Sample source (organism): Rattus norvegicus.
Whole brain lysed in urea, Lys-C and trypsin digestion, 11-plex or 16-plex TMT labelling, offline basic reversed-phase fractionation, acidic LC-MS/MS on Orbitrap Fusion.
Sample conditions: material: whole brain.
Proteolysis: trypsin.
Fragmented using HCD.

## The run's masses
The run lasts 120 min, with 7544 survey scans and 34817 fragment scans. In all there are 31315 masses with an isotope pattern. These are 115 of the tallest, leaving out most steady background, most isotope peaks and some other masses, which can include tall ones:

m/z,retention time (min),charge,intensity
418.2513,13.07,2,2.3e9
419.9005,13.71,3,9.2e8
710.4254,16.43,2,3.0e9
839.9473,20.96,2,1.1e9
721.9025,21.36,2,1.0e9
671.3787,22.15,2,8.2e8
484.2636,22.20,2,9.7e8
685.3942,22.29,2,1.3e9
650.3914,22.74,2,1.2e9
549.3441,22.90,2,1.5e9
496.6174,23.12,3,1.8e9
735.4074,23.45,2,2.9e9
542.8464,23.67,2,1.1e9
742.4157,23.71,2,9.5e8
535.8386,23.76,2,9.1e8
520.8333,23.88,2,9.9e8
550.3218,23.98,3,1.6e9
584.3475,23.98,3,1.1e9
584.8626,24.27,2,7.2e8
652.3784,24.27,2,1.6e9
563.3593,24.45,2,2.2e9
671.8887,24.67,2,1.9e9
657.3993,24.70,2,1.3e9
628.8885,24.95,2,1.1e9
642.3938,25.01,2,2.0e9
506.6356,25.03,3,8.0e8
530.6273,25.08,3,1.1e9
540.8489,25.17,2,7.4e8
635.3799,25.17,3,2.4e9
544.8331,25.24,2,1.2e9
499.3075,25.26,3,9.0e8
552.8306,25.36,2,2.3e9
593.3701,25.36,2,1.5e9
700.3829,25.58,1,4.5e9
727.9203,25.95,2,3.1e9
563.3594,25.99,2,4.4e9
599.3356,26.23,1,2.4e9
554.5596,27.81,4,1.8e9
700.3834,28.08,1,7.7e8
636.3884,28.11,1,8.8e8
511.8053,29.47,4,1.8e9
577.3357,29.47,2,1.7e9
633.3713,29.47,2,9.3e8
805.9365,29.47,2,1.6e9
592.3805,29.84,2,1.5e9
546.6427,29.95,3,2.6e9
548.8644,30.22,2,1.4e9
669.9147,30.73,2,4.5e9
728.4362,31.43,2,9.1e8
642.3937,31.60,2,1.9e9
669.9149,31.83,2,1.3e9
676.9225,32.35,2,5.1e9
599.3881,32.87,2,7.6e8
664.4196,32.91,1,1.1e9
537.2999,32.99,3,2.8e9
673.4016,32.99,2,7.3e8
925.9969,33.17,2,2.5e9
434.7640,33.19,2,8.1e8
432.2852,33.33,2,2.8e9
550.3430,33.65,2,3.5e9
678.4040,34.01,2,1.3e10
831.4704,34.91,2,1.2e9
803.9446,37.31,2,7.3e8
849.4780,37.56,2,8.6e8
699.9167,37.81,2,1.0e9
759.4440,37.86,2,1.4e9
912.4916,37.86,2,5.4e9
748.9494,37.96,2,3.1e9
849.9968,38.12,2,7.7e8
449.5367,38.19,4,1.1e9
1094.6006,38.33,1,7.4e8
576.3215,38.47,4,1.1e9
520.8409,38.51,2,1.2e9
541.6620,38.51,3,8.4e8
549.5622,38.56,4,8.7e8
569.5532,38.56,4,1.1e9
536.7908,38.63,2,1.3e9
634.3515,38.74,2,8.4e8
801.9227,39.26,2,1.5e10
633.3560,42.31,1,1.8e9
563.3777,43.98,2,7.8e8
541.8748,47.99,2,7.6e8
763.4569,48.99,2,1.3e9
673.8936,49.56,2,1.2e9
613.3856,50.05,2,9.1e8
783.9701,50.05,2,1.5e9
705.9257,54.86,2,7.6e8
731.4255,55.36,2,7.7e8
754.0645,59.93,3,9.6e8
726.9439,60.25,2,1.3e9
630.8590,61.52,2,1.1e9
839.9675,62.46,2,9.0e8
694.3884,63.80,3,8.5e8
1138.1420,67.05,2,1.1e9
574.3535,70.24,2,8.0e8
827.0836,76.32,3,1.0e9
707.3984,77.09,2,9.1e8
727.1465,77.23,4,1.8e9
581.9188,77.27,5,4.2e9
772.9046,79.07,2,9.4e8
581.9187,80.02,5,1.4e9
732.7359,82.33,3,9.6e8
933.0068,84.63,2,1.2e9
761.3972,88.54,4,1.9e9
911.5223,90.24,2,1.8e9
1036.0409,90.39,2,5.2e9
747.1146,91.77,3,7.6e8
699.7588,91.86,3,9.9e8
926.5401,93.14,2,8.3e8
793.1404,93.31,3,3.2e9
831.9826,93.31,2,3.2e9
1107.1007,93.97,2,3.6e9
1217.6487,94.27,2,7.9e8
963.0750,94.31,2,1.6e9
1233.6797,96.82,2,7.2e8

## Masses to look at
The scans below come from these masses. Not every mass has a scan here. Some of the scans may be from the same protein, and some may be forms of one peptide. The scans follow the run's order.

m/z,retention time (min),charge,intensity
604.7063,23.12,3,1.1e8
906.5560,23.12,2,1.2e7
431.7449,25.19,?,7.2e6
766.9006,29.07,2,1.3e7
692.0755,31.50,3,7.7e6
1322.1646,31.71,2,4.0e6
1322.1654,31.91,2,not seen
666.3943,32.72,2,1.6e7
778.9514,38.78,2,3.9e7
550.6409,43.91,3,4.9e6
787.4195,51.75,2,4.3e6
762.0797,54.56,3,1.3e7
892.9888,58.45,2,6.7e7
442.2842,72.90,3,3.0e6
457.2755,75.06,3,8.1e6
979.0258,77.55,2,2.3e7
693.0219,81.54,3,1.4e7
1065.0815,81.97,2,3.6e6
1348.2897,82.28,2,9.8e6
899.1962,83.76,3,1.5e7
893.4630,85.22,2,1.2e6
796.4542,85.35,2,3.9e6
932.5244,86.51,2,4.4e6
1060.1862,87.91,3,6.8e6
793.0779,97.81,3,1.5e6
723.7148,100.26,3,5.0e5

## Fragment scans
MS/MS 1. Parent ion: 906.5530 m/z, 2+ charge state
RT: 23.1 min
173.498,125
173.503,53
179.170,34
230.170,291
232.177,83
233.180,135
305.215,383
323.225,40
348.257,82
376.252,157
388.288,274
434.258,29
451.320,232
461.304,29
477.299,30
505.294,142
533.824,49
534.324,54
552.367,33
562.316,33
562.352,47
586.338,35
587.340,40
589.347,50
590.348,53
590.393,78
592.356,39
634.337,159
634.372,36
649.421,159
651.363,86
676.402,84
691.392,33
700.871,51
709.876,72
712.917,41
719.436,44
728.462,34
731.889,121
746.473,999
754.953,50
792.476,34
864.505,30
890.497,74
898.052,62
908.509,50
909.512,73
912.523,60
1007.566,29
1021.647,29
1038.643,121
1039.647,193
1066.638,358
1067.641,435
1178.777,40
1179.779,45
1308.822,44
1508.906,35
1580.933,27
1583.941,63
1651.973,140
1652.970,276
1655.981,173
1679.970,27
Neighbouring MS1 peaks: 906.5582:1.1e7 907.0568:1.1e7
Identified fragments:
- 451.320: y1
- 552.367: y2
- 649.421: y3
- 746.473: y4
- 1178.777: y5
- 376.252: b1
- 505.294: b2
- 634.337: b3
- 1066.638: b4
- 533.824: b4(2+)
- 728.462: y4-18
- 348.257: a1
- 477.299: a2
- 1038.643: a4
- 691.392: internal EEK[+304.2071]
- 305.215: tag ion
- 534.324: b4(2+) 13C
- 1067.641: b4 13C
- 1179.779: y5 13C
Match: [+304.2071]-AEEK[+304.2071]PPTK[+304.2071]
Probability: 99%
Lower-ranked matches: none in contention

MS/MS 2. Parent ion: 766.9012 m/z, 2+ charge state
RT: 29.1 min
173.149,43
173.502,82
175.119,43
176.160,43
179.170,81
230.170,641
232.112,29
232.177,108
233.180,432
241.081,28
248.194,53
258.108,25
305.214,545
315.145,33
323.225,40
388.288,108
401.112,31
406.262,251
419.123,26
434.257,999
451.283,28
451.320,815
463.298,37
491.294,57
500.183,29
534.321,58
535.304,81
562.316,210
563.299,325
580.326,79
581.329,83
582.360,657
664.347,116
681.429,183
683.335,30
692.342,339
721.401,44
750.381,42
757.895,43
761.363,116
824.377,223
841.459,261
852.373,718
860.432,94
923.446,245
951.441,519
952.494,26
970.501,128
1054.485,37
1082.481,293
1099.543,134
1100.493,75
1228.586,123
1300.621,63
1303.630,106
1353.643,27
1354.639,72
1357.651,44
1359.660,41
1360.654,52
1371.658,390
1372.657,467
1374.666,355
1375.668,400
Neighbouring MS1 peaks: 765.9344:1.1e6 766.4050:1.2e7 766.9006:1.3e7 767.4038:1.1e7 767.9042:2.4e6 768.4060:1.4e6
Identified fragments:
- 451.320: y1
- 582.360: y2
- 681.429: y3
- 841.459: y4
- 970.501: y5
- 1099.543: y6
- 434.257: b1
- 563.299: b2
- 692.342: b3
- 852.373: b4
- 951.441: b5
- 1082.481: b6
- 952.494: y5-18
- 406.262: a1
- 535.304: a2
- 664.347: a3
- 824.377: a4
- 923.446: a5
- 1054.485: a6
- 757.895: p-18(2+)
- 401.112: internal EEC[+57.0215]-18
- 419.123: internal EEC[+57.0215]
- 305.214: tag ion
Match: [+304.2071]-EEEC[+57.0215]VMK[+304.2071]
Probability: 99%
Lower-ranked matches: none in contention

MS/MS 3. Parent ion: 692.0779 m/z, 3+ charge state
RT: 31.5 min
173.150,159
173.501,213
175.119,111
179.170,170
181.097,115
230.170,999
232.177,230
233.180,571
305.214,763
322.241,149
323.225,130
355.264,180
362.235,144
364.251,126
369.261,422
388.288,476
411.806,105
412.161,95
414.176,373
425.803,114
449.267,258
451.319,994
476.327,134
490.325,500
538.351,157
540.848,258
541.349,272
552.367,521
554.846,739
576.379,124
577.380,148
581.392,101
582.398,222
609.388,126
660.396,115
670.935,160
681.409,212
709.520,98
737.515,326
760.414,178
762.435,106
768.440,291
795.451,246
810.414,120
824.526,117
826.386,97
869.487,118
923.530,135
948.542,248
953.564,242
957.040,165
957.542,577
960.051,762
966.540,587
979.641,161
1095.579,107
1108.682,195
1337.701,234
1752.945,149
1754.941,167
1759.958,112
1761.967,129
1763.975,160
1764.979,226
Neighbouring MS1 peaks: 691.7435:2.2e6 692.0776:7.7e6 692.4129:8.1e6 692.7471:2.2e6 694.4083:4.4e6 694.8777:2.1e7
Identified fragments:
- 451.319: y1
- 552.367: y2
- 681.409: y3
- 768.440: y4
- 869.487: y5
- 966.540: y6
- 1095.579: y7
- 1337.701: y9
- 737.515: b1
- 369.261: b1(2+)
- 425.803: b2(2+)
- 979.641: b3
- 490.325: b3(2+)
- 1108.682: b4
- 554.846: b4(2+)
- 709.520: a1
- 305.214: tag ion
Match: [+304.2071]-K[+304.2071]LEEPTSETK[+304.2071]
Probability: 99%
Lower-ranked matches: none in contention

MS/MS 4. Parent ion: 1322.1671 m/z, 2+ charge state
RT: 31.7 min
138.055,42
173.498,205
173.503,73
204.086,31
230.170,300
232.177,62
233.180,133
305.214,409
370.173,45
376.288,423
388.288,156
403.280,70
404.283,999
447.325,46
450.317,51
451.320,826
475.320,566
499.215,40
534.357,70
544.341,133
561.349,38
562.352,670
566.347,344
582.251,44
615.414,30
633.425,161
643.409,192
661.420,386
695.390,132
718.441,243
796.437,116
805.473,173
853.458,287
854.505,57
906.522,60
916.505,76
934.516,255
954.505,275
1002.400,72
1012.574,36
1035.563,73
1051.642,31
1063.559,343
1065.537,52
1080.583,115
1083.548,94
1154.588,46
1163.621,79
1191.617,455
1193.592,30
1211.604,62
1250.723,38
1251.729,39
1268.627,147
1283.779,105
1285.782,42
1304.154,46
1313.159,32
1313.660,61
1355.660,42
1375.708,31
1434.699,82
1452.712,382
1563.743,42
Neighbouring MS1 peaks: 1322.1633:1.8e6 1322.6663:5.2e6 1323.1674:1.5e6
Identified fragments:
- 451.320: y1
- 566.347: y2
- 695.390: y3
- 796.437: y4
- 853.458: y5
- 954.505: y6
- 1083.548: y7
- 1154.588: y8
- 1211.604: y9
- 1268.627: y10
- 1355.660: y11
- 1452.712: y12
- 404.283: b1
- 475.320: b2
- 562.352: b3
- 661.420: b4
- 718.441: b5
- 805.473: b6
- 934.516: b7
- 1063.559: b8
- 1191.617: b9
- 1375.708: b11
- 1065.537: y7-18
- 1193.592: y9-18
- 1434.699: y12-18
- 1563.743: y13-17
- 544.341: b3-18
- 643.409: b4-18
- 916.505: b7-18
- 376.288: a1
- 447.325: a2
- 534.357: a3
- 633.425: a4
- 906.522: a7
- 1035.563: a8
- 1163.621: a9
- 1313.159: p-18(2+)
- 1313.660: p-17(2+)
- 370.173: internal QPSG
- 499.215: internal PSGGAE
- 305.214: tag ion
Match: [+304.2071]-VASVGSEEQPSGGAETGTEDK[+304.2071]
Probability: 99%
Lower-ranked matches: none in contention

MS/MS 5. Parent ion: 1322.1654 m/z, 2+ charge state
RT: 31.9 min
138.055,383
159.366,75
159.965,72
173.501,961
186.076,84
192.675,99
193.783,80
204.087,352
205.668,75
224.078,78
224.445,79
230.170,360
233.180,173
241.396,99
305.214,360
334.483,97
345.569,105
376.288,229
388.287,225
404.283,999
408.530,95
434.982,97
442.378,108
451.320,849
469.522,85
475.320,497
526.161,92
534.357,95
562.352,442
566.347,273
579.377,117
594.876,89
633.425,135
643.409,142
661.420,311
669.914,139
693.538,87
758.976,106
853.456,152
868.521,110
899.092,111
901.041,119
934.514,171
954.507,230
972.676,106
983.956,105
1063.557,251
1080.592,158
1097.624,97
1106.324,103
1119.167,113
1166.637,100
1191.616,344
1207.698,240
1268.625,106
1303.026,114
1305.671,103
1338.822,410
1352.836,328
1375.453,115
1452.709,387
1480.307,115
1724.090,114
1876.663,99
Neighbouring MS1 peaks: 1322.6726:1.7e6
The same precursor as scan 4 and at about the same time. Shared peaks include scan 4's b8, b9, y1, y2, y5, y6, y10 and y12.
Identified fragments:
- 451.320: y1
- 566.347: y2
- 853.456: y5
- 954.507: y6
- 1268.625: y10
- 1452.709: y12
- 404.283: b1
- 475.320: b2
- 562.352: b3
- 661.420: b4
- 934.514: b7
- 1063.557: b8
- 1191.616: b9
- 643.409: b4-18
- 376.288: a1
- 534.357: a3
- 633.425: a4
- 305.214: tag ion
Match: [+304.2071]-VASVGSEEQPSGGAETGTEDK[+304.2071]
Probability: 99%
Lower-ranked matches: none in contention

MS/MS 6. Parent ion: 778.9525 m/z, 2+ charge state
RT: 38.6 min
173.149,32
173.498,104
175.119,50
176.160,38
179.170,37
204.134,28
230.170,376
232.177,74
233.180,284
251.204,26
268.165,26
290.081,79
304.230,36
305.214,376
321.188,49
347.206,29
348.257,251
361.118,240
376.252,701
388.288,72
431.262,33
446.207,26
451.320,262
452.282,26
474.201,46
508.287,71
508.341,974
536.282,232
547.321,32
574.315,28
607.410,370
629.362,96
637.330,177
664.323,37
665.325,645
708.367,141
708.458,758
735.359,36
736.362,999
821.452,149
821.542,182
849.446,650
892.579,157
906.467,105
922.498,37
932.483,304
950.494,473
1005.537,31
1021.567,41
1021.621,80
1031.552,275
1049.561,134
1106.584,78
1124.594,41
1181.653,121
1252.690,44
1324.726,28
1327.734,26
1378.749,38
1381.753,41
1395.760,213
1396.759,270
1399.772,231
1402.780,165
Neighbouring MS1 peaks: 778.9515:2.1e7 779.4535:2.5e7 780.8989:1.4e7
Identified fragments:
- 451.320: y1
- 508.341: y2
- 607.410: y3
- 708.458: y4
- 821.542: y5
- 892.579: y6
- 1021.621: y7
- 1181.653: y8
- 376.252: b1
- 536.282: b2
- 665.325: b3
- 736.362: b4
- 849.446: b5
- 950.494: b6
- 1049.561: b7
- 1106.584: b8
- 932.483: b6-18
- 1031.552: b7-18
- 348.257: a1
- 508.287: a2
- 637.330: a3
- 708.367: a4
- 821.452: a5
- 922.498: a6
- 1021.567: a7
- 290.081: internal C[+57.0215]E
- 361.118: internal C[+57.0215]EA
- 474.201: internal C[+57.0215]EAI
- 305.214: tag ion
Match: [+304.2071]-AC[+57.0215]EAITVGK[+304.2071]
Probability: 99%
Lower-ranked matches: none in contention

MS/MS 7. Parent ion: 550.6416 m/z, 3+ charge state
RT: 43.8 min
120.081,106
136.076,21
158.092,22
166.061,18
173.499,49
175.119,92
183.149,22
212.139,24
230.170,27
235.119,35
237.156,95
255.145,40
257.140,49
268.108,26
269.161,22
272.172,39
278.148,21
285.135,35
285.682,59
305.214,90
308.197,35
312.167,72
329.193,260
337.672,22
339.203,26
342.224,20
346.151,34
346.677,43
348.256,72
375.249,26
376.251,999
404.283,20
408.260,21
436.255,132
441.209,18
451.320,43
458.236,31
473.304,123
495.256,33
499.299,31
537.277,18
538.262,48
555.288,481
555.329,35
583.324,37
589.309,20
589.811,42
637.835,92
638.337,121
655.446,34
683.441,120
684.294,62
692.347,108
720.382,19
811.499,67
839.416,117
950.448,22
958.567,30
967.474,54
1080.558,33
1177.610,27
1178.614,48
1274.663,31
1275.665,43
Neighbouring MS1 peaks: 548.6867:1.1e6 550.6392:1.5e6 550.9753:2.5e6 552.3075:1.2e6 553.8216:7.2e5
Identified fragments:
- 175.119: y1
- 272.172: y2
- 329.193: y3
- 458.236: y4
- 555.288: y5
- 278.148: y5(2+)
- 692.347: y6
- 346.677: y6(2+)
- 839.416: y7
- 967.474: y8
- 1080.558: y9
- 1177.610: y10
- 589.309: y10(2+)
- 1274.663: y11
- 637.835: y11(2+)
- 376.251: b1
- 473.304: b2
- 683.441: b4
- 811.499: b5
- 958.567: b6
- 158.092: y1-17
- 255.145: y2-17
- 312.167: y3-17
- 441.209: y4-17
- 537.277: y5-18
- 538.262: y5-17
- 337.672: y6-18(2+)
- 950.448: y8-17
- 348.256: a1
- 655.446: a4
- 235.119: internal HP
- 257.140: internal FH-28
- 285.135: internal FH
- 308.197: internal PPL
- 339.203: internal PLQ
- 436.255: internal PPLQ
- 583.324: internal PPLQF
- 720.382: internal PPLQFH
- 120.081: F immonium
- 305.214: tag ion
- 638.337: y11(2+) 13C
- 1275.665: y11 13C
Match: [+304.2071]-APPLQFHPEGPR
Probability: 99%
Lower-ranked matches: none in contention

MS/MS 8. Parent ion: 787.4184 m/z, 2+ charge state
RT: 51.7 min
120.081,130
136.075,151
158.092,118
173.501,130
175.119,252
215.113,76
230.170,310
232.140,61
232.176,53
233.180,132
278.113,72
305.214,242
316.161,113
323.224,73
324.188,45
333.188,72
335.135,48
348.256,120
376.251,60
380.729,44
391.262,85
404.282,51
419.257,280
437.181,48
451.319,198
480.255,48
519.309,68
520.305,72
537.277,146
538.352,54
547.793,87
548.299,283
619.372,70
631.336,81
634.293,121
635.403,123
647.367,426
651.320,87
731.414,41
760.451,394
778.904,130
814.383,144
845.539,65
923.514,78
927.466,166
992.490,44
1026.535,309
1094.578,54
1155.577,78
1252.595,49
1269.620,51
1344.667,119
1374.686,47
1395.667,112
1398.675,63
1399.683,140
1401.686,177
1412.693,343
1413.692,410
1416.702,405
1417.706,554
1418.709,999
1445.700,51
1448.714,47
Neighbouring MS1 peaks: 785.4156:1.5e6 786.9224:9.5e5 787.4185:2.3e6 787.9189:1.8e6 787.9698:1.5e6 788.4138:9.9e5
Identified fragments:
- 175.119: y1
- 232.140: y2
- 333.188: y3
- 480.255: y4
- 537.277: y5
- 651.320: y6
- 814.383: y7
- 927.466: y8
- 1026.535: y9
- 1155.577: y10
- 419.257: b1
- 548.299: b2
- 647.367: b3
- 760.451: b4
- 923.514: b5
- 1094.578: b7
- 158.092: y1-17
- 215.113: y2-17
- 316.161: y3-17
- 634.293: y6-17
- 391.262: a1
- 520.305: a2
- 619.372: a3
- 778.904: p-17(2+)
- 278.113: internal YN
- 335.135: internal YNG
- 120.081: F immonium
- 136.075: Y immonium
- 305.214: tag ion
Match: [+304.2071]-NEVLYNGFTGR
Probability: 99%
Lower-ranked matches: none in contention

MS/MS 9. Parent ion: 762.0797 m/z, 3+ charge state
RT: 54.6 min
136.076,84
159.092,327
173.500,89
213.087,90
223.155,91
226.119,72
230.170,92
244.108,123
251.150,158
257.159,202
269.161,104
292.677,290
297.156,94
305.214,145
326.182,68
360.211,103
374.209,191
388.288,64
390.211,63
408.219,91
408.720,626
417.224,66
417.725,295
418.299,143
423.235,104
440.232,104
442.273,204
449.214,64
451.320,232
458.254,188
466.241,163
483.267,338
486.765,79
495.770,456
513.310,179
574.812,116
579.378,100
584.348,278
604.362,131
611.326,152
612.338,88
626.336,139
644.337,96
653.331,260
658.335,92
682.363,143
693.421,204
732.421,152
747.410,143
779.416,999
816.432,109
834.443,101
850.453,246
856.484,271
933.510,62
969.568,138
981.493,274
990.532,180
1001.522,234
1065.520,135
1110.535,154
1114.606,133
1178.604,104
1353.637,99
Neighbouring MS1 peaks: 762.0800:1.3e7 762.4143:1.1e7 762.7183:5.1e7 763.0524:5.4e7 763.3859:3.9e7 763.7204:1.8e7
Identified fragments:
- 451.320: y1
- 579.378: y2
- 693.421: y3
- 856.484: y4
- 969.568: y5
- 418.299: b1
- 604.362: b3
- 732.421: b4
- 1065.520: b7
- 1178.604: b8
- 658.335: b9(2+)
- 1001.522: b7-64
- 1114.606: b8-64
- 136.076: Y immonium
- 305.214: tag ion
Match: [+304.2071]-LGEQM[+15.9949]ADLHLYNQK[+304.2071]
Probability: 99%
Lower-ranked matches: none in contention
Probable co-eluting peptide: [+304.2071]-HAAYSVGWEMAPAGAPGPGR/3 at m/z 762.72, with y5 483.267, b2 513.310, b3 584.348, y7 611.326, y8 682.363, b4 747.410, y9 779.416, b5 834.443, y10 850.453, b6 933.510, y11 981.493, b7 990.532, y12 1110.535, y14 1353.637

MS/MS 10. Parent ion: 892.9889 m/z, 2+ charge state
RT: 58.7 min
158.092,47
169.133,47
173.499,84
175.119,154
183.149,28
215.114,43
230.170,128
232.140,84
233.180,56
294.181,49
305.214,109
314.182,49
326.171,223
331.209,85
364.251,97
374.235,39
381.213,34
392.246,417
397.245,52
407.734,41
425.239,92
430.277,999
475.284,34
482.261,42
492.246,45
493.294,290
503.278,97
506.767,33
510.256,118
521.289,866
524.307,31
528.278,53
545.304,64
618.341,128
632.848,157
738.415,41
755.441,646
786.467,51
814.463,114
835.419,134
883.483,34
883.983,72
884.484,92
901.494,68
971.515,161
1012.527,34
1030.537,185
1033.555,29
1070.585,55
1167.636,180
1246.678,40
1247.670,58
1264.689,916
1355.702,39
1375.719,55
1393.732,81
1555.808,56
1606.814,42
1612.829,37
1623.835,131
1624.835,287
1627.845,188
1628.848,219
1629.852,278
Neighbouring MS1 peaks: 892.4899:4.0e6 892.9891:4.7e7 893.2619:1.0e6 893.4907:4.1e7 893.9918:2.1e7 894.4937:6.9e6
Identified fragments:
- 175.119: y1
- 232.140: y2
- 331.209: y3
- 430.277: y4
- 545.304: y5
- 755.441: y7
- 884.484: y8
- 971.515: y9
- 1070.585: y10
- 1167.636: y11
- 1264.689: y12
- 632.848: y12(2+)
- 1393.732: y13
- 392.246: b1
- 521.289: b2
- 618.341: b3
- 814.463: b5
- 901.494: b6
- 1030.537: b7
- 1355.702: b10
- 158.092: y1-17
- 215.114: y2-17
- 314.182: y3-17
- 528.278: y5-17
- 738.415: y7-17
- 1246.678: y12-18
- 1247.670: y12-17
- 1375.719: y13-18
- 503.278: b2-18
- 883.483: b6-18
- 1012.527: b7-18
- 364.251: a1
- 493.294: a2
- 786.467: a5
- 883.983: p-18(2+)
- 294.181: internal PPV
- 326.171: internal PLD
- 381.213: internal PPVS
- 425.239: internal PLDV
- 510.256: internal PPVSE
- 524.307: internal PLDVV
- 305.214: tag ion
Match: [+304.2071]-SEPPVSEPLDVVGR
Probability: 99%
Lower-ranked matches: none in contention

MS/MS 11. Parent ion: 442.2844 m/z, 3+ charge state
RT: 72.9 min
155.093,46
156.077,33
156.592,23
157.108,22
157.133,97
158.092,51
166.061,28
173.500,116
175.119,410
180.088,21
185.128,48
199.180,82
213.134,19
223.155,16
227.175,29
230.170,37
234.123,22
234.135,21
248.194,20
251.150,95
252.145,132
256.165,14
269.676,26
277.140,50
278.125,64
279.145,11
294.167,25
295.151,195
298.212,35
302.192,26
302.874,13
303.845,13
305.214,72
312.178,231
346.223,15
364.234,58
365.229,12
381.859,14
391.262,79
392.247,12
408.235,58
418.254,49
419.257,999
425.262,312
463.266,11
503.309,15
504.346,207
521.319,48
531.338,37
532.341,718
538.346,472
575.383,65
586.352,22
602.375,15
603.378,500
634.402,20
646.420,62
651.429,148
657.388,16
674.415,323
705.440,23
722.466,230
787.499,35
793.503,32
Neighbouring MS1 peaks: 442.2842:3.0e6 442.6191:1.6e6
Identified fragments:
- 538.346: y2
- 269.676: y2(2+)
- 651.429: y3
- 722.466: y4
- 793.503: y5
- 532.341: b2
- 603.378: b3
- 674.415: b4
- 787.499: b5
- 521.319: y2-17
- 634.402: y3-17
- 705.440: y4-17
- 586.352: b3-17
- 657.388: b4-17
- 504.346: a2
- 575.383: a3
- 157.133: internal AL-28
- 185.128: internal AL
- 256.165: internal AAL
- 305.214: tag ion
Match: [+304.2071]-QVAALSK[+304.2071]
Probability: 75%
Lower-ranked matches: other 25%

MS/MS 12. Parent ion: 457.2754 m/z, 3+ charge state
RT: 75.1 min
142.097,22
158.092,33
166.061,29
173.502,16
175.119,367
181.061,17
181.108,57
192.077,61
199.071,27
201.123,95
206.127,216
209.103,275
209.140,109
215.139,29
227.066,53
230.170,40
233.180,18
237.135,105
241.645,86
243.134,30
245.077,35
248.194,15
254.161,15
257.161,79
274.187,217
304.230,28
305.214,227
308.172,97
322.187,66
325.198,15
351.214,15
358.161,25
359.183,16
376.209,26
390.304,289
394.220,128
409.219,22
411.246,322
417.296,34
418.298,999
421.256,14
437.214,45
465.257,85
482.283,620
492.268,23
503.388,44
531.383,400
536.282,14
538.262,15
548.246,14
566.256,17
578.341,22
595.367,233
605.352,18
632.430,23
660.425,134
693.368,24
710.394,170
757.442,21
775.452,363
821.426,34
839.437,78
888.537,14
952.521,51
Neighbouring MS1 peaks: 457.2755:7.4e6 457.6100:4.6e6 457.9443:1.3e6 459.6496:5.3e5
Identified fragments:
- 175.119: y1
- 482.283: y4
- 241.645: y4(2+)
- 595.367: y5
- 710.394: y6
- 839.437: y7
- 952.521: y8
- 418.298: b1
- 531.383: b2
- 660.425: b3
- 775.452: b4
- 888.537: b5
- 158.092: y1-17
- 465.257: y4-17
- 578.341: y5-17
- 693.368: y6-17
- 821.426: y7-18
- 757.442: b4-18
- 390.304: a1
- 503.388: a2
- 632.430: a3
- 215.139: internal LE-28
- 227.066: internal ED-18
- 243.134: internal LE
- 245.077: internal ED
- 308.172: internal LHG
- 358.161: internal LED
- 421.256: internal LHGL
- 305.214: tag ion
Match: [+304.2071]-LLEDLHGLR
Probability: 70%
Lower-ranked matches: other 30%

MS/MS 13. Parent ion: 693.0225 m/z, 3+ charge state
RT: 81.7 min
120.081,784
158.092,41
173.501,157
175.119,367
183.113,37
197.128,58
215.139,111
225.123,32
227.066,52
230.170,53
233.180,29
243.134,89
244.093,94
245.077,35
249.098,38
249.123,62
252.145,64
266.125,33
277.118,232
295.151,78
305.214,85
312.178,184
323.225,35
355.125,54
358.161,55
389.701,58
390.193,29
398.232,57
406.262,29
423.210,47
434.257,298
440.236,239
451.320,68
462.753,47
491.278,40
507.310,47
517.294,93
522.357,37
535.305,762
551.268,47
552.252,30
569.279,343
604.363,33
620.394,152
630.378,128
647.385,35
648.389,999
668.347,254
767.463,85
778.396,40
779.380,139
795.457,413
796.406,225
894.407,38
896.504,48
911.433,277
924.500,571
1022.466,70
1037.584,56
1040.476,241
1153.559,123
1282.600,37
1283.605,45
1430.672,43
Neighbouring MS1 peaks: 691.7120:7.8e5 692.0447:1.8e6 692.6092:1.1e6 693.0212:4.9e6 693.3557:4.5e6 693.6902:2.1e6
Identified fragments:
- 175.119: y1
- 312.178: y2
- 440.236: y3
- 569.279: y4
- 668.347: y5
- 796.406: y6
- 911.433: y7
- 1040.476: y8
- 1153.559: y9
- 1282.600: y10
- 434.257: b1
- 535.305: b2
- 648.389: b3
- 795.457: b4
- 924.500: b5
- 1037.584: b6
- 158.092: y1-17
- 295.151: y2-17
- 423.210: y3-17
- 551.268: y4-18
- 552.252: y4-17
- 778.396: y6-18
- 779.380: y6-17
- 389.701: y6-18(2+)
- 390.193: y6-17(2+)
- 894.407: y7-17
- 1022.466: y8-18
- 517.294: b2-18
- 630.378: b3-18
- 406.262: a1
- 507.310: a2
- 620.394: a3
- 767.463: a4
- 896.504: a5
- 197.128: internal TI-18
- 215.139: internal TI
- 225.123: internal EL-18
- 227.066: internal ED-18
- 243.134: internal EL
- 244.093: internal DQ
- 245.077: internal ED
- 249.123: internal FE-28
- 266.125: internal QH
- 277.118: internal FE
- 358.161: internal LED
- 120.081: F immonium
- 305.214: tag ion
- 1283.605: y10 13C
Match: [+304.2071]-ETIFELEDQVEQHR
Probability: 99%
Lower-ranked matches: none in contention

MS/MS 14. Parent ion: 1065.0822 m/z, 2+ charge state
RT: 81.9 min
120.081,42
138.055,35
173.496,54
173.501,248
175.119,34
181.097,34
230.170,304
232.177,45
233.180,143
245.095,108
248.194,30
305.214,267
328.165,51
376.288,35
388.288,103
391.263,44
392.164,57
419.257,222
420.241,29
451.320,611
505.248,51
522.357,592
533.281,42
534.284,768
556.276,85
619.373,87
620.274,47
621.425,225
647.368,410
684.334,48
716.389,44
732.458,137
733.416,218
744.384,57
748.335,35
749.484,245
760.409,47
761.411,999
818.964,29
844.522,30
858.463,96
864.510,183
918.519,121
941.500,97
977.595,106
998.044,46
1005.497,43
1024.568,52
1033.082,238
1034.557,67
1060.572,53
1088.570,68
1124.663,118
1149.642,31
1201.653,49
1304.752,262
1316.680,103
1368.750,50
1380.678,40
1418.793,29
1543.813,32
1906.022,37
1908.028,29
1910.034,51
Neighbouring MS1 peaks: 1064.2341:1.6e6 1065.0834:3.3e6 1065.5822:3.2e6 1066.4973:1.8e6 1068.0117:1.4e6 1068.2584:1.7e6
Identified fragments:
- 451.320: y1
- 522.357: y2
- 621.425: y3
- 749.484: y4
- 864.510: y5
- 977.595: y6
- 1124.663: y7
- 1368.750: y9
- 419.257: b1
- 534.284: b2
- 647.368: b3
- 761.411: b4
- 858.463: b5
- 1005.497: b6
- 1380.678: b9
- 732.458: y4-17
- 1304.752: y9-64
- 1418.793: y10-64
- 744.384: b4-17
- 941.500: b6-64
- 1088.570: b7-64
- 1201.653: b8-64
- 1316.680: b9-64
- 1543.813: b11-64
- 391.263: a1
- 619.373: a3
- 733.416: a4
- 1033.082: p-64(2+)
- 245.095: internal PM[+15.9949]
- 392.164: internal PM[+15.9949]F
- 505.248: internal PM[+15.9949]FL
- 620.274: internal PM[+15.9949]FLD
- 748.335: internal PM[+15.9949]FLDQ
- 120.081: F immonium
- 305.214: tag ion
Match: [+304.2071]-NDLNPM[+15.9949]FLDQVAK[+304.2071]
Probability: 99%
Lower-ranked matches: none in contention

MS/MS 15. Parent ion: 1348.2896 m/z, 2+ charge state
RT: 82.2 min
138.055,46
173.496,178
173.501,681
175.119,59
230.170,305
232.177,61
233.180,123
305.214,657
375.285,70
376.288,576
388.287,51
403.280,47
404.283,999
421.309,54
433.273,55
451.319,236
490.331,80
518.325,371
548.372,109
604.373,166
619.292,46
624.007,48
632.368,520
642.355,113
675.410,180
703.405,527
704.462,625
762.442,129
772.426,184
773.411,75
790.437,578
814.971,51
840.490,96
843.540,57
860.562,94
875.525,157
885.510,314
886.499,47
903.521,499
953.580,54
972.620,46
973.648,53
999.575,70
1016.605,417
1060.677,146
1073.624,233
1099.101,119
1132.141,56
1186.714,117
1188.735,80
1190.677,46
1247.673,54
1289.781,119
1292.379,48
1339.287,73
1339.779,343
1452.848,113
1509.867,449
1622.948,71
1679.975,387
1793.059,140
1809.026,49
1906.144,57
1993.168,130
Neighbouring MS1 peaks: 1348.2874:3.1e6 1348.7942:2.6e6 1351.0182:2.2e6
Identified fragments:
- 451.319: y1
- 704.462: y4
- 860.562: y5
- 973.648: y6
- 1060.677: y7
- 1188.735: y8
- 1289.781: y9
- 1452.848: y10
- 1509.867: y11
- 1622.948: y12
- 1679.975: y13
- 840.490: y13(2+)
- 1793.059: y14
- 1906.144: y15
- 953.580: y15(2+)
- 1993.168: y16
- 404.283: b1
- 518.325: b2
- 632.368: b3
- 703.405: b4
- 790.437: b5
- 903.521: b6
- 1016.605: b7
- 1073.624: b8
- 1186.714: b9
- 843.540: y5-17
- 772.426: b5-18
- 773.411: b5-17
- 885.510: b6-18
- 886.499: b6-17
- 999.575: b7-17
- 376.288: a1
- 490.331: a2
- 604.373: a3
- 675.410: a4
- 762.442: a5
- 875.525: a6
- 1339.287: p-18(2+)
- 1339.779: p-17(2+)
- 305.214: tag ion
Match: [+304.2071]-VNNASLIGLGYTQSLRPGVK[+304.2071]
Probability: 99%
Lower-ranked matches: none in contention

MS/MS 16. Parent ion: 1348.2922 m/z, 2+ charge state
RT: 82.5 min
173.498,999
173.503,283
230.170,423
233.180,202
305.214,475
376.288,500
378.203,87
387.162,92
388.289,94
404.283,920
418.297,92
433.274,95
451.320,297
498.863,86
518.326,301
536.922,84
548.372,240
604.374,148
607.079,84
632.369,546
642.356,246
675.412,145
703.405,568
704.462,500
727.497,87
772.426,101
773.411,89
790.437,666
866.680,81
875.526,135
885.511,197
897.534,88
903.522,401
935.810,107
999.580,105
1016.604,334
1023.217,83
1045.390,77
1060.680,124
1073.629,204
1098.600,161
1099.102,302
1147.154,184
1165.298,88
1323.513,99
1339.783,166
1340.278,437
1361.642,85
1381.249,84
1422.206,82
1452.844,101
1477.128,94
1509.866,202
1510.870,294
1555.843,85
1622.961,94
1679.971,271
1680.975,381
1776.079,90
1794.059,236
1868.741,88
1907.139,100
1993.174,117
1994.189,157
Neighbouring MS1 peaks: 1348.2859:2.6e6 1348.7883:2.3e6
Same precursor as scan 15 and at about the same time. Recurring here: scan 15's y1, y4, y7, y10, y11, y12, y13 and y16.
Identified fragments:
- 451.320: y1
- 704.462: y4
- 1060.680: y7
- 1452.844: y10
- 1509.866: y11
- 1622.961: y12
- 1679.971: y13
- 1993.174: y16
- 404.283: b1
- 518.326: b2
- 632.369: b3
- 703.405: b4
- 790.437: b5
- 903.522: b6
- 1016.604: b7
- 1073.629: b8
- 772.426: b5-18
- 773.411: b5-17
- 885.511: b6-18
- 999.580: b7-17
- 376.288: a1
- 604.374: a3
- 675.412: a4
- 875.526: a6
- 1339.783: p-17(2+)
- 387.162: internal NNAS
- 305.214: tag ion
- 1340.278: p-17(2+) 13C
- 1510.870: y11 13C
- 1680.975: y13 13C
- 1994.189: y16 13C
Match: [+304.2071]-VNNASLIGLGYTQSLRPGVK[+304.2071]
Probability: 99%
Lower-ranked matches: none in contention

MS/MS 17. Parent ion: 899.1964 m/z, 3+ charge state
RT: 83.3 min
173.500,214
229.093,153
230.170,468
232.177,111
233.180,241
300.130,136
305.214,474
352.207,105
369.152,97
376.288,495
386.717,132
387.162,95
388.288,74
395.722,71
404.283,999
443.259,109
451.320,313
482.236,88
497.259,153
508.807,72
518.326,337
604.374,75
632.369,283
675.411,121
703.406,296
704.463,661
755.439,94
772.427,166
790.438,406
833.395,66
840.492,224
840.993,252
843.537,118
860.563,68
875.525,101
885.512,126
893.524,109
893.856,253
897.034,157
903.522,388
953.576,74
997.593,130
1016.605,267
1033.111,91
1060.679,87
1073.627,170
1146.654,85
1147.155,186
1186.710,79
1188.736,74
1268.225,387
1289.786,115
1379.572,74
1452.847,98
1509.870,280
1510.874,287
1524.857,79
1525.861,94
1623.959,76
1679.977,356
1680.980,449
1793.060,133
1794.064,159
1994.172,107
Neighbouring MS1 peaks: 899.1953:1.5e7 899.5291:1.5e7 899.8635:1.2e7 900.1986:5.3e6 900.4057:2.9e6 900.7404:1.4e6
Same neutral mass as scan 16, at another charge. Recurring here: scan 16's b7, b8, y1, y4, y7, y10, y11 and y13.
Identified fragments:
- 451.320: y1
- 704.463: y4
- 860.563: y5
- 1060.679: y7
- 1188.736: y8
- 1289.786: y9
- 1452.847: y10
- 1509.870: y11
- 755.439: y11(2+)
- 1679.977: y13
- 840.492: y13(2+)
- 1793.060: y14
- 897.034: y14(2+)
- 953.576: y15(2+)
- 1146.654: y19(2+)
- 404.283: b1
- 518.326: b2
- 632.369: b3
- 703.406: b4
- 790.438: b5
- 903.522: b6
- 1016.605: b7
- 1073.627: b8
- 1186.710: b9
- 843.537: y5-17
- 772.427: b5-18
- 885.512: b6-18
- 376.288: a1
- 604.374: a3
- 675.411: a4
- 875.525: a6
- 893.524: p-17(3+)
- 229.093: internal NN
- 300.130: internal NNA
- 387.162: internal NNAS
- 305.214: tag ion
- 840.993: y13(2+) 13C
- 893.856: p-17(3+) 13C
- 1147.155: y19(2+) 13C
- 1510.874: y11 13C
- 1680.980: y13 13C
- 1794.064: y14 13C
Match: [+304.2071]-VNNASLIGLGYTQSLRPGVK[+304.2071]
Probability: 99%
Lower-ranked matches: none in contention

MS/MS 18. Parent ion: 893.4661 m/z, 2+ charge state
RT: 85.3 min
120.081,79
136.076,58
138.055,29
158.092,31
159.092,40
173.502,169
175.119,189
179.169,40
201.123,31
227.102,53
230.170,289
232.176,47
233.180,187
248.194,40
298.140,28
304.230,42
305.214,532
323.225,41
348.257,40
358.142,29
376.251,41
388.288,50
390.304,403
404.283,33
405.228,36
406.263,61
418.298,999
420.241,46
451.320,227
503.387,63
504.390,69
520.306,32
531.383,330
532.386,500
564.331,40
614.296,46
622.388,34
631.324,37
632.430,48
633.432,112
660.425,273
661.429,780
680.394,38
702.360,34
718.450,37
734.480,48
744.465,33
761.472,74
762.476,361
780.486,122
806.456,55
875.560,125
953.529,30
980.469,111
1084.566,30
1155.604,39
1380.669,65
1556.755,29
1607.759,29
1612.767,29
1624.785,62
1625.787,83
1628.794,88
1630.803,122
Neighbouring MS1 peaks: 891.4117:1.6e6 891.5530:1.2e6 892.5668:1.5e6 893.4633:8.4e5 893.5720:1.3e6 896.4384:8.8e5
Identified fragments:
- 175.119: y1
- 405.228: y3
- 631.324: y5
- 702.360: y6
- 980.469: y8
- 1380.669: y12
- 406.263: b1
- 564.331: b3
- 806.456: b5
- 953.529: b6
- 1084.566: b7
- 1155.604: b8
- 158.092: y1-17
- 614.296: y5-17
- 120.081: F immonium
- 305.214: tag ion
Match: [+304.2071]-TGTLEFMAPEMVR
Probability: 90%
Lower-ranked matches: none in contention

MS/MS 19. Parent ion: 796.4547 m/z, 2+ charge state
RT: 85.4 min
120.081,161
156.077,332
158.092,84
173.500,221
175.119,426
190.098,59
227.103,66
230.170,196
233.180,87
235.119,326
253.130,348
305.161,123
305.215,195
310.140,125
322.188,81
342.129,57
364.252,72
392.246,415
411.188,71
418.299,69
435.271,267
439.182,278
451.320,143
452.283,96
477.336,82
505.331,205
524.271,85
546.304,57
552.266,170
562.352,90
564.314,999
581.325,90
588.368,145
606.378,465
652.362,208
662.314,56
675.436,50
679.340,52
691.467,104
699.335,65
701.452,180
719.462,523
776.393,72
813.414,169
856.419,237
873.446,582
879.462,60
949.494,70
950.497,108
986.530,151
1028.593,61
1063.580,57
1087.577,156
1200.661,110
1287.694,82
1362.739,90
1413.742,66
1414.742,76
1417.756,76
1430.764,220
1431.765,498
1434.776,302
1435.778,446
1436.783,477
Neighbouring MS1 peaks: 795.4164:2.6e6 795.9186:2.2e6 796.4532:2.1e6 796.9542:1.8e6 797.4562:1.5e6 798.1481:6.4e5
Identified fragments:
- 175.119: y1
- 322.188: y2
- 435.271: y3
- 564.314: y4
- 679.340: y5
- 776.393: y6
- 873.446: y7
- 986.530: y8
- 1087.577: y9
- 1200.661: y10
- 392.246: b1
- 505.331: b2
- 606.378: b3
- 719.462: b4
- 1028.593: b7
- 158.092: y1-17
- 305.161: y2-17
- 546.304: y4-18
- 662.314: y5-17
- 856.419: y7-17
- 588.368: b3-18
- 701.452: b4-18
- 364.252: a1
- 477.336: a2
- 691.467: a4
- 310.140: internal PPD
- 342.129: internal PDE
- 439.182: internal PPDE
- 552.266: internal PPDEI
- 699.335: internal PPDEIF
- 120.081: F immonium
- 305.215: tag ion
Match: [+304.2071]-SITLPPDEIFR
Probability: 99%
Lower-ranked matches: none in contention

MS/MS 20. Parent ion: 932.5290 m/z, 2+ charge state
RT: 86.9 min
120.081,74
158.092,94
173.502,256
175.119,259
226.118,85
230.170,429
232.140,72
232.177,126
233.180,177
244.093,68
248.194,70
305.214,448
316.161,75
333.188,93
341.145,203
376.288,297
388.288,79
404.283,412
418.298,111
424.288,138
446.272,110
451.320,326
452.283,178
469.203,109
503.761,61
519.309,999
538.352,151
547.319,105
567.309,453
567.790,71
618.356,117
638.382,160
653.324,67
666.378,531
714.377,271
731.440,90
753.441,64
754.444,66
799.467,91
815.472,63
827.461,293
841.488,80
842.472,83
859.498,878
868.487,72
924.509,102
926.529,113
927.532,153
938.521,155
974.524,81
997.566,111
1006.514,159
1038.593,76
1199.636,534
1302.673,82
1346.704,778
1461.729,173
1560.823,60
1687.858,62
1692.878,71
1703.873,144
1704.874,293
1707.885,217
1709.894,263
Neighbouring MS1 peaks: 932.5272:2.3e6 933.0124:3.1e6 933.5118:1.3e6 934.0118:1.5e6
Identified fragments:
- 451.320: y1
- 538.352: y2
- 753.441: y4
- 938.521: y6
- 452.283: b1
- 567.309: b2
- 714.377: b3
- 827.461: b4
- 926.529: b5
- 997.566: b6
- 424.288: a1
- 799.467: a4
- 120.081: F immonium
- 305.214: tag ion
Match: [+304.2071]-FDFLVANSQSK[+304.2071]
Probability: 99%
Lower-ranked matches: none in contention
Probable co-eluting peptide: [+304.2071]-VDFPQDQLATLTGR/2 at m/z 933.01, with y1 175.119, y2 232.140, y3 333.188, y4 446.272, b2 519.309, y5 547.319, y6 618.356, b3 666.378, y7 731.440, y8 859.498, y9 974.524, b6 1006.514, y11 1199.636, y12 1346.704, y13 1461.729

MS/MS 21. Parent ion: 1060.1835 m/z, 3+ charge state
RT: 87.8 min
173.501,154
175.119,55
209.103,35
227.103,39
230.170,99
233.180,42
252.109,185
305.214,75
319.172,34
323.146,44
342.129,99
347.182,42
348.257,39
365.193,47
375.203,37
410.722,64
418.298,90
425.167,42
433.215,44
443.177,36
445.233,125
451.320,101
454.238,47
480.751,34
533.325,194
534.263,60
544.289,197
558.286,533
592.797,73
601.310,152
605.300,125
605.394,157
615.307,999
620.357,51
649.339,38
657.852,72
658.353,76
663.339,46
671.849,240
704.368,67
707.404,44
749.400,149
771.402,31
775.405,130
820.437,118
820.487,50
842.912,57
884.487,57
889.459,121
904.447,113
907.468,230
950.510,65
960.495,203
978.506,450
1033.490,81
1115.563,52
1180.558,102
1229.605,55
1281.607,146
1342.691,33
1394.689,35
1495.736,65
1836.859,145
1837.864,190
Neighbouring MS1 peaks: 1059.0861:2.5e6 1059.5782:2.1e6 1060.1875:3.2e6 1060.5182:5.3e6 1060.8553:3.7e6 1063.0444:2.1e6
Identified fragments:
- 175.119: y1
- 319.172: y3
- 433.215: y4
- 534.263: y5
- 605.300: y6
- 704.368: y7
- 775.405: y8
- 904.447: y9
- 1033.490: y10
- 1180.558: y11
- 1281.607: y12
- 1394.689: y13
- 1495.736: y14
- 1836.859: y17
- 418.298: b1
- 533.325: b2
- 620.357: b3
- 749.400: b4
- 820.437: b5
- 907.468: b6
- 978.506: b7
- 1115.563: b8
- 558.286: b8(2+)
- 1229.605: b9
- 615.307: b9(2+)
- 1342.691: b10
- 671.849: b10(2+)
- 889.459: b6-18
- 960.495: b7-18
- 663.339: b10-17(2+)
- 950.510: a7
- 209.103: internal AH
- 227.103: internal PE
- 252.109: internal HN
- 323.146: internal AHN
- 342.129: internal PED
- 365.193: internal HNL
- 443.177: internal PEDT
- 305.214: tag ion
- 1837.864: y17 13C
Match: [+304.2071]-LDSEASAHNLPEDTLTFEEAVATNSGR
Probability: 99%
Lower-ranked matches: none in contention

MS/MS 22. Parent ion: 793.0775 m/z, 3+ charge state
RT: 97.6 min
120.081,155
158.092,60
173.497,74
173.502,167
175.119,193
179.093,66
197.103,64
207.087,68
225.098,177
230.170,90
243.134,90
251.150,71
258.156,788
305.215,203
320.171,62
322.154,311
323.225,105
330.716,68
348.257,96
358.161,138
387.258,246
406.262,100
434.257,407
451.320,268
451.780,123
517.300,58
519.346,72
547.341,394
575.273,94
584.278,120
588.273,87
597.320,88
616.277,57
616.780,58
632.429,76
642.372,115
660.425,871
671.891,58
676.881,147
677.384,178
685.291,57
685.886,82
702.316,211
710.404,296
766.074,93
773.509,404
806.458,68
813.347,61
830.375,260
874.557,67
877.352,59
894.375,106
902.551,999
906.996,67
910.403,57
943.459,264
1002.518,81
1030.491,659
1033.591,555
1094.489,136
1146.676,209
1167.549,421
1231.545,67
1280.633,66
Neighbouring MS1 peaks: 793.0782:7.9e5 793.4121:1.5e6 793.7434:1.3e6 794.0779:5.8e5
Identified fragments:
- 175.119: y1
- 322.154: y2
- 894.375: y7
- 1094.489: y9
- 1231.545: y10
- 616.277: y10(2+)
- 434.257: b1
- 547.341: b2
- 660.425: b3
- 773.509: b4
- 902.551: b5
- 1033.591: b6
- 1146.676: b7
- 642.372: b8(2+)
- 685.886: b9(2+)
- 806.458: b11(2+)
- 906.996: b13(2+)
- 158.092: y1-17
- 258.156: y2-64
- 588.273: y5-64
- 702.316: y6-64
- 830.375: y7-64
- 877.352: y7-17
- 943.459: y8-64
- 1030.491: y9-64
- 1167.549: y10-64
- 584.278: y10-64(2+)
- 1280.633: y11-64
- 676.881: b9-18(2+)
- 406.262: a1
- 519.346: a2
- 632.429: a3
- 874.557: a5
- 197.103: internal HS-28
- 207.087: internal HS-18
- 225.098: internal HS
- 243.134: internal LE
- 251.150: internal IH
- 305.215: tag ion
- 616.780: y10(2+) 13C
- 677.384: b9-18(2+) 13C
Match: [+304.2071]-EILLEMIHSIQNSQDM[+15.9949]R
Probability: 99%
Lower-ranked matches: none in contention

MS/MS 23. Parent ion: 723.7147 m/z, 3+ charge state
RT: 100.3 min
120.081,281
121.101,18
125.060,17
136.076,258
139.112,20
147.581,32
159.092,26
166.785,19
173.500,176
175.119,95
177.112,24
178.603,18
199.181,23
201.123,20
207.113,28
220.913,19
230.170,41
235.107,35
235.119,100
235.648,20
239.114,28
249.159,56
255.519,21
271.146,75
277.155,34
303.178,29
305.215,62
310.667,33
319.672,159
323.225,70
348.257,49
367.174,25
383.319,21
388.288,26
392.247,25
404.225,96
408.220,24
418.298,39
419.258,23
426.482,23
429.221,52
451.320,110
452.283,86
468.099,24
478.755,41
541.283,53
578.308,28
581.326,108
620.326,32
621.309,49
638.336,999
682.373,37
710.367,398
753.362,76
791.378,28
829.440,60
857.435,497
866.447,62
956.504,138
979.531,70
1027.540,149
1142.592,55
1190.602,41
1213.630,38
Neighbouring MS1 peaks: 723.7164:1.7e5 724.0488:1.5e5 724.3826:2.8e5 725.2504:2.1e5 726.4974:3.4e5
Identified fragments:
- 175.119: y1
- 303.178: y2
- 404.225: y3
- 541.283: y4
- 271.146: y4(2+)
- 638.336: y5
- 319.672: y5(2+)
- 753.362: y6
- 866.447: y7
- 979.531: y8
- 1142.592: y9
- 1213.630: y10
- 452.283: b1
- 581.326: b2
- 710.367: b3
- 857.435: b4
- 956.504: b5
- 1027.540: b6
- 1190.602: b7
- 620.326: y5-18
- 621.309: y5-17
- 310.667: y5-18(2+)
- 682.373: a3
- 829.440: a4
- 207.113: internal AY-28
- 235.107: internal AY
- 235.119: internal PH
- 239.114: internal HT
- 249.159: internal YL-28
- 277.155: internal YL
- 367.174: internal HTQ
- 120.081: F immonium
- 136.076: Y immonium
- 305.215: tag ion
Match: [+304.2071]-FEEFVAYLIDPHTQR
Probability: 99%
Lower-ranked matches: none in contention

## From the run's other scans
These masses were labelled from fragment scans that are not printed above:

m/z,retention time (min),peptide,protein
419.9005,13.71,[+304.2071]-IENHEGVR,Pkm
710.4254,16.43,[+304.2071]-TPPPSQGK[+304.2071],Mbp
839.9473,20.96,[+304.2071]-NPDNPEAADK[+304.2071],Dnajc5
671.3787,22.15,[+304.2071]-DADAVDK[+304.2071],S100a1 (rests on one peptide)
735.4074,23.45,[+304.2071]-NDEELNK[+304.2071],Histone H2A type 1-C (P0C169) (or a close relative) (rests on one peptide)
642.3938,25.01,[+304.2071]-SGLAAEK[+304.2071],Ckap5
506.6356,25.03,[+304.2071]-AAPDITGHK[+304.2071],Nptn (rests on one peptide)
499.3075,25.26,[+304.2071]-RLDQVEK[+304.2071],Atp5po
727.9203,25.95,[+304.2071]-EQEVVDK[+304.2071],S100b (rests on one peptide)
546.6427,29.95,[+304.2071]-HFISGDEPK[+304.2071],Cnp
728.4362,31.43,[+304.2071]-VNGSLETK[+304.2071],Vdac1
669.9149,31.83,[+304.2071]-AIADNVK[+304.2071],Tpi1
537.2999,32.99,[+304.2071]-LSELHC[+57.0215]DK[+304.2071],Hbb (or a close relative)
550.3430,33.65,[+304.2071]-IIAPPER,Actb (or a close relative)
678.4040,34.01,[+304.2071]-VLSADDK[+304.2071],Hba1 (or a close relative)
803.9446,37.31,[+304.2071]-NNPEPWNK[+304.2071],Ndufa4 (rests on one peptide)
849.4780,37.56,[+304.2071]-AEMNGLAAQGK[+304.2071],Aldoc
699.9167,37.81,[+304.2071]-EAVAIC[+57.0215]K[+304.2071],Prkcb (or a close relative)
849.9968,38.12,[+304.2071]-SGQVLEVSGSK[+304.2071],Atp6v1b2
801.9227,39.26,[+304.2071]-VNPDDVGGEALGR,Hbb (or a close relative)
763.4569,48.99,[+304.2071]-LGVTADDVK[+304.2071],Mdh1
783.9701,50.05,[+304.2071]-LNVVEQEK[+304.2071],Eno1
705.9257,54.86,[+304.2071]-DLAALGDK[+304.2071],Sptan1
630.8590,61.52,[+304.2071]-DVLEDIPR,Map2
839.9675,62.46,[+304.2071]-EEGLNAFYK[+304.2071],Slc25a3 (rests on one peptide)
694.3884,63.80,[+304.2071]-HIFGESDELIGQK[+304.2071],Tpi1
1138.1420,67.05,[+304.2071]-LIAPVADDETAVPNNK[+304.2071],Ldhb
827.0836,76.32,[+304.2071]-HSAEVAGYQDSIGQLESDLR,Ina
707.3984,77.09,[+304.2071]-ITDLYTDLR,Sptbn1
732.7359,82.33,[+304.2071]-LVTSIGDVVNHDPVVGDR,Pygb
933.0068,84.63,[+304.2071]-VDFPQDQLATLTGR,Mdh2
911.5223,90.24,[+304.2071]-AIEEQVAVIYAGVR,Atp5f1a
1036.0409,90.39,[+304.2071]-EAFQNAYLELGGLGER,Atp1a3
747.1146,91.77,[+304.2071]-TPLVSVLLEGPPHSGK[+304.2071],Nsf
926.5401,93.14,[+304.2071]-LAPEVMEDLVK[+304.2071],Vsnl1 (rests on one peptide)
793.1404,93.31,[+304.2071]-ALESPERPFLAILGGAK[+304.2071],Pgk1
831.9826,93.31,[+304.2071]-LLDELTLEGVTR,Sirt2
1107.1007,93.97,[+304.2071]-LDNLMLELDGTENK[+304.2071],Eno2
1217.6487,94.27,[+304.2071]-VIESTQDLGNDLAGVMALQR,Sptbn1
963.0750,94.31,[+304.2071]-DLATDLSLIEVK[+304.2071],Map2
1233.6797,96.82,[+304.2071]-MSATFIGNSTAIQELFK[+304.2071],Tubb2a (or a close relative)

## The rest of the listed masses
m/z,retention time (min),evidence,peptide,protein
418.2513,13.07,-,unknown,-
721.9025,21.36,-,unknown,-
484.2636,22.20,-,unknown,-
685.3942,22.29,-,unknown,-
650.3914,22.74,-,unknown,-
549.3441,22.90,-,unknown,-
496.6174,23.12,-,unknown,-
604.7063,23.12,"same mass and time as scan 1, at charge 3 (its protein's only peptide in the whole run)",[+304.2071]-AEEK[+304.2071]PPTK[+304.2071],Scn4b (rests on one peptide)
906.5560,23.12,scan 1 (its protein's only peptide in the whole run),[+304.2071]-AEEK[+304.2071]PPTK[+304.2071],Scn4b (rests on one peptide)
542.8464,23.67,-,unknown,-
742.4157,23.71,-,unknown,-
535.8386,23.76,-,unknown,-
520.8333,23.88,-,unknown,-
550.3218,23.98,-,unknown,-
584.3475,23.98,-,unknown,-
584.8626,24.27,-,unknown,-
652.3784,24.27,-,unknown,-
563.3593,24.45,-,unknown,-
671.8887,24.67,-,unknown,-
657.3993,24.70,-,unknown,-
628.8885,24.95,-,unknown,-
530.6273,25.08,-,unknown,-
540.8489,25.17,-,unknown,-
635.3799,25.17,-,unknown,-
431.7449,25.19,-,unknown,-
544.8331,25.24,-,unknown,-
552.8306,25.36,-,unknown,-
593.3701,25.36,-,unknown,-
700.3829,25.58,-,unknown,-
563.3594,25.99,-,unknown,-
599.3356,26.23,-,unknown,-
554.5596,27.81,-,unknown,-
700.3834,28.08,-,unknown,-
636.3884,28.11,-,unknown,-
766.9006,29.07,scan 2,[+304.2071]-EEEC[+57.0215]VMK[+304.2071],Ptk2b
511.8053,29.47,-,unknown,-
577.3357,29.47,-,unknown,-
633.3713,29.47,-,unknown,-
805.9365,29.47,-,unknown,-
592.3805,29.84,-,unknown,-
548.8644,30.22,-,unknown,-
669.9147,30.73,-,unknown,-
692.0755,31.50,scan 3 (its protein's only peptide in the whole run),[+304.2071]-K[+304.2071]LEEPTSETK[+304.2071],Trmt6 (rests on one peptide)
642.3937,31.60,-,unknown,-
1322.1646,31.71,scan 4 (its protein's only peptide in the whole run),[+304.2071]-VASVGSEEQPSGGAETGTEDK[+304.2071],Mtpap (rests on one peptide)
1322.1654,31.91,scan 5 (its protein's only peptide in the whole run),[+304.2071]-VASVGSEEQPSGGAETGTEDK[+304.2071],Mtpap (rests on one peptide)
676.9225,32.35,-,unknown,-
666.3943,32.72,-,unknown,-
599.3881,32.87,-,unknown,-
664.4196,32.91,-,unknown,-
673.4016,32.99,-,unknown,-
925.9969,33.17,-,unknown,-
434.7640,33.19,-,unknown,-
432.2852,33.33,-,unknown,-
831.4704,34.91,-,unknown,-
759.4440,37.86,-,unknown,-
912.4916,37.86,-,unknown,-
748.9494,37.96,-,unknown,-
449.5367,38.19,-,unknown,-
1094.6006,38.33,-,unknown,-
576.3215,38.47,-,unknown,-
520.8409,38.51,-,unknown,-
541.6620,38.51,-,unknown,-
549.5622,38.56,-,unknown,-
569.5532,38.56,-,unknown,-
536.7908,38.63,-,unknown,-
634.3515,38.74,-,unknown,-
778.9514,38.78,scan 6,[+304.2071]-AC[+57.0215]EAITVGK[+304.2071],Gnl1
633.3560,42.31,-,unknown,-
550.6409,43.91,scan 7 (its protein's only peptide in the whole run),[+304.2071]-APPLQFHPEGPR,Aoc3 (rests on one peptide)
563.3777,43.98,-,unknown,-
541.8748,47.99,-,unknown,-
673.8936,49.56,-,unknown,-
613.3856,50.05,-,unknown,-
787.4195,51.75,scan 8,[+304.2071]-NEVLYNGFTGR,Polr2b
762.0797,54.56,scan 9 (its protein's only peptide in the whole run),[+304.2071]-LGEQM[+15.9949]ADLHLYNQK[+304.2071],Fn3k (rests on one peptide)
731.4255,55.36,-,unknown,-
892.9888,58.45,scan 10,[+304.2071]-SEPPVSEPLDVVGR,Pacs1
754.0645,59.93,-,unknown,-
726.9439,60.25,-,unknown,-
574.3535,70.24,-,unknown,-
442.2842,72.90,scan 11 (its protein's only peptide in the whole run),[+304.2071]-QVAALSK[+304.2071] (uncertain),"Fam76b, if the peptide is right (rests on one peptide)"
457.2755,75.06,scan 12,[+304.2071]-LLEDLHGLR (uncertain),-
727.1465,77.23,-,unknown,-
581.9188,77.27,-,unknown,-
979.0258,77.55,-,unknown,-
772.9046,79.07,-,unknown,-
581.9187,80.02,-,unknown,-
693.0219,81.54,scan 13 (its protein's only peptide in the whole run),[+304.2071]-ETIFELEDQVEQHR,Specc1 (rests on one peptide)
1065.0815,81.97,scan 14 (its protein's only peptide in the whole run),[+304.2071]-NDLNPM[+15.9949]FLDQVAK[+304.2071],Plaa (rests on one peptide)
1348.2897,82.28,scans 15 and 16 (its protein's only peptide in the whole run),[+304.2071]-VNNASLIGLGYTQSLRPGVK[+304.2071],Vdac3 (rests on one peptide)
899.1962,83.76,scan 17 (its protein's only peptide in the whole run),[+304.2071]-VNNASLIGLGYTQSLRPGVK[+304.2071],Vdac3 (rests on one peptide)
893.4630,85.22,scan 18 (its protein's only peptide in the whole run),[+304.2071]-TGTLEFMAPEMVR,Speg (rests on one peptide)
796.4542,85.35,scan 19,[+304.2071]-SITLPPDEIFR,Pank4
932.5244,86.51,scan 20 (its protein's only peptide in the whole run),[+304.2071]-FDFLVANSQSK[+304.2071],Synrg (rests on one peptide)
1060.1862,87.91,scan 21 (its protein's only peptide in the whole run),[+304.2071]-LDSEASAHNLPEDTLTFEEAVATNSGR,Cacna1b (rests on one peptide)
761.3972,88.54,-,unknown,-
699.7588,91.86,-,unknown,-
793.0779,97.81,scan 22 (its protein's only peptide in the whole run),[+304.2071]-EILLEMIHSIQNSQDM[+15.9949]R,Bag2 (rests on one peptide)
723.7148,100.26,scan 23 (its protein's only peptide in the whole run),[+304.2071]-FEEFVAYLIDPHTQR,Chst11 (rests on one peptide)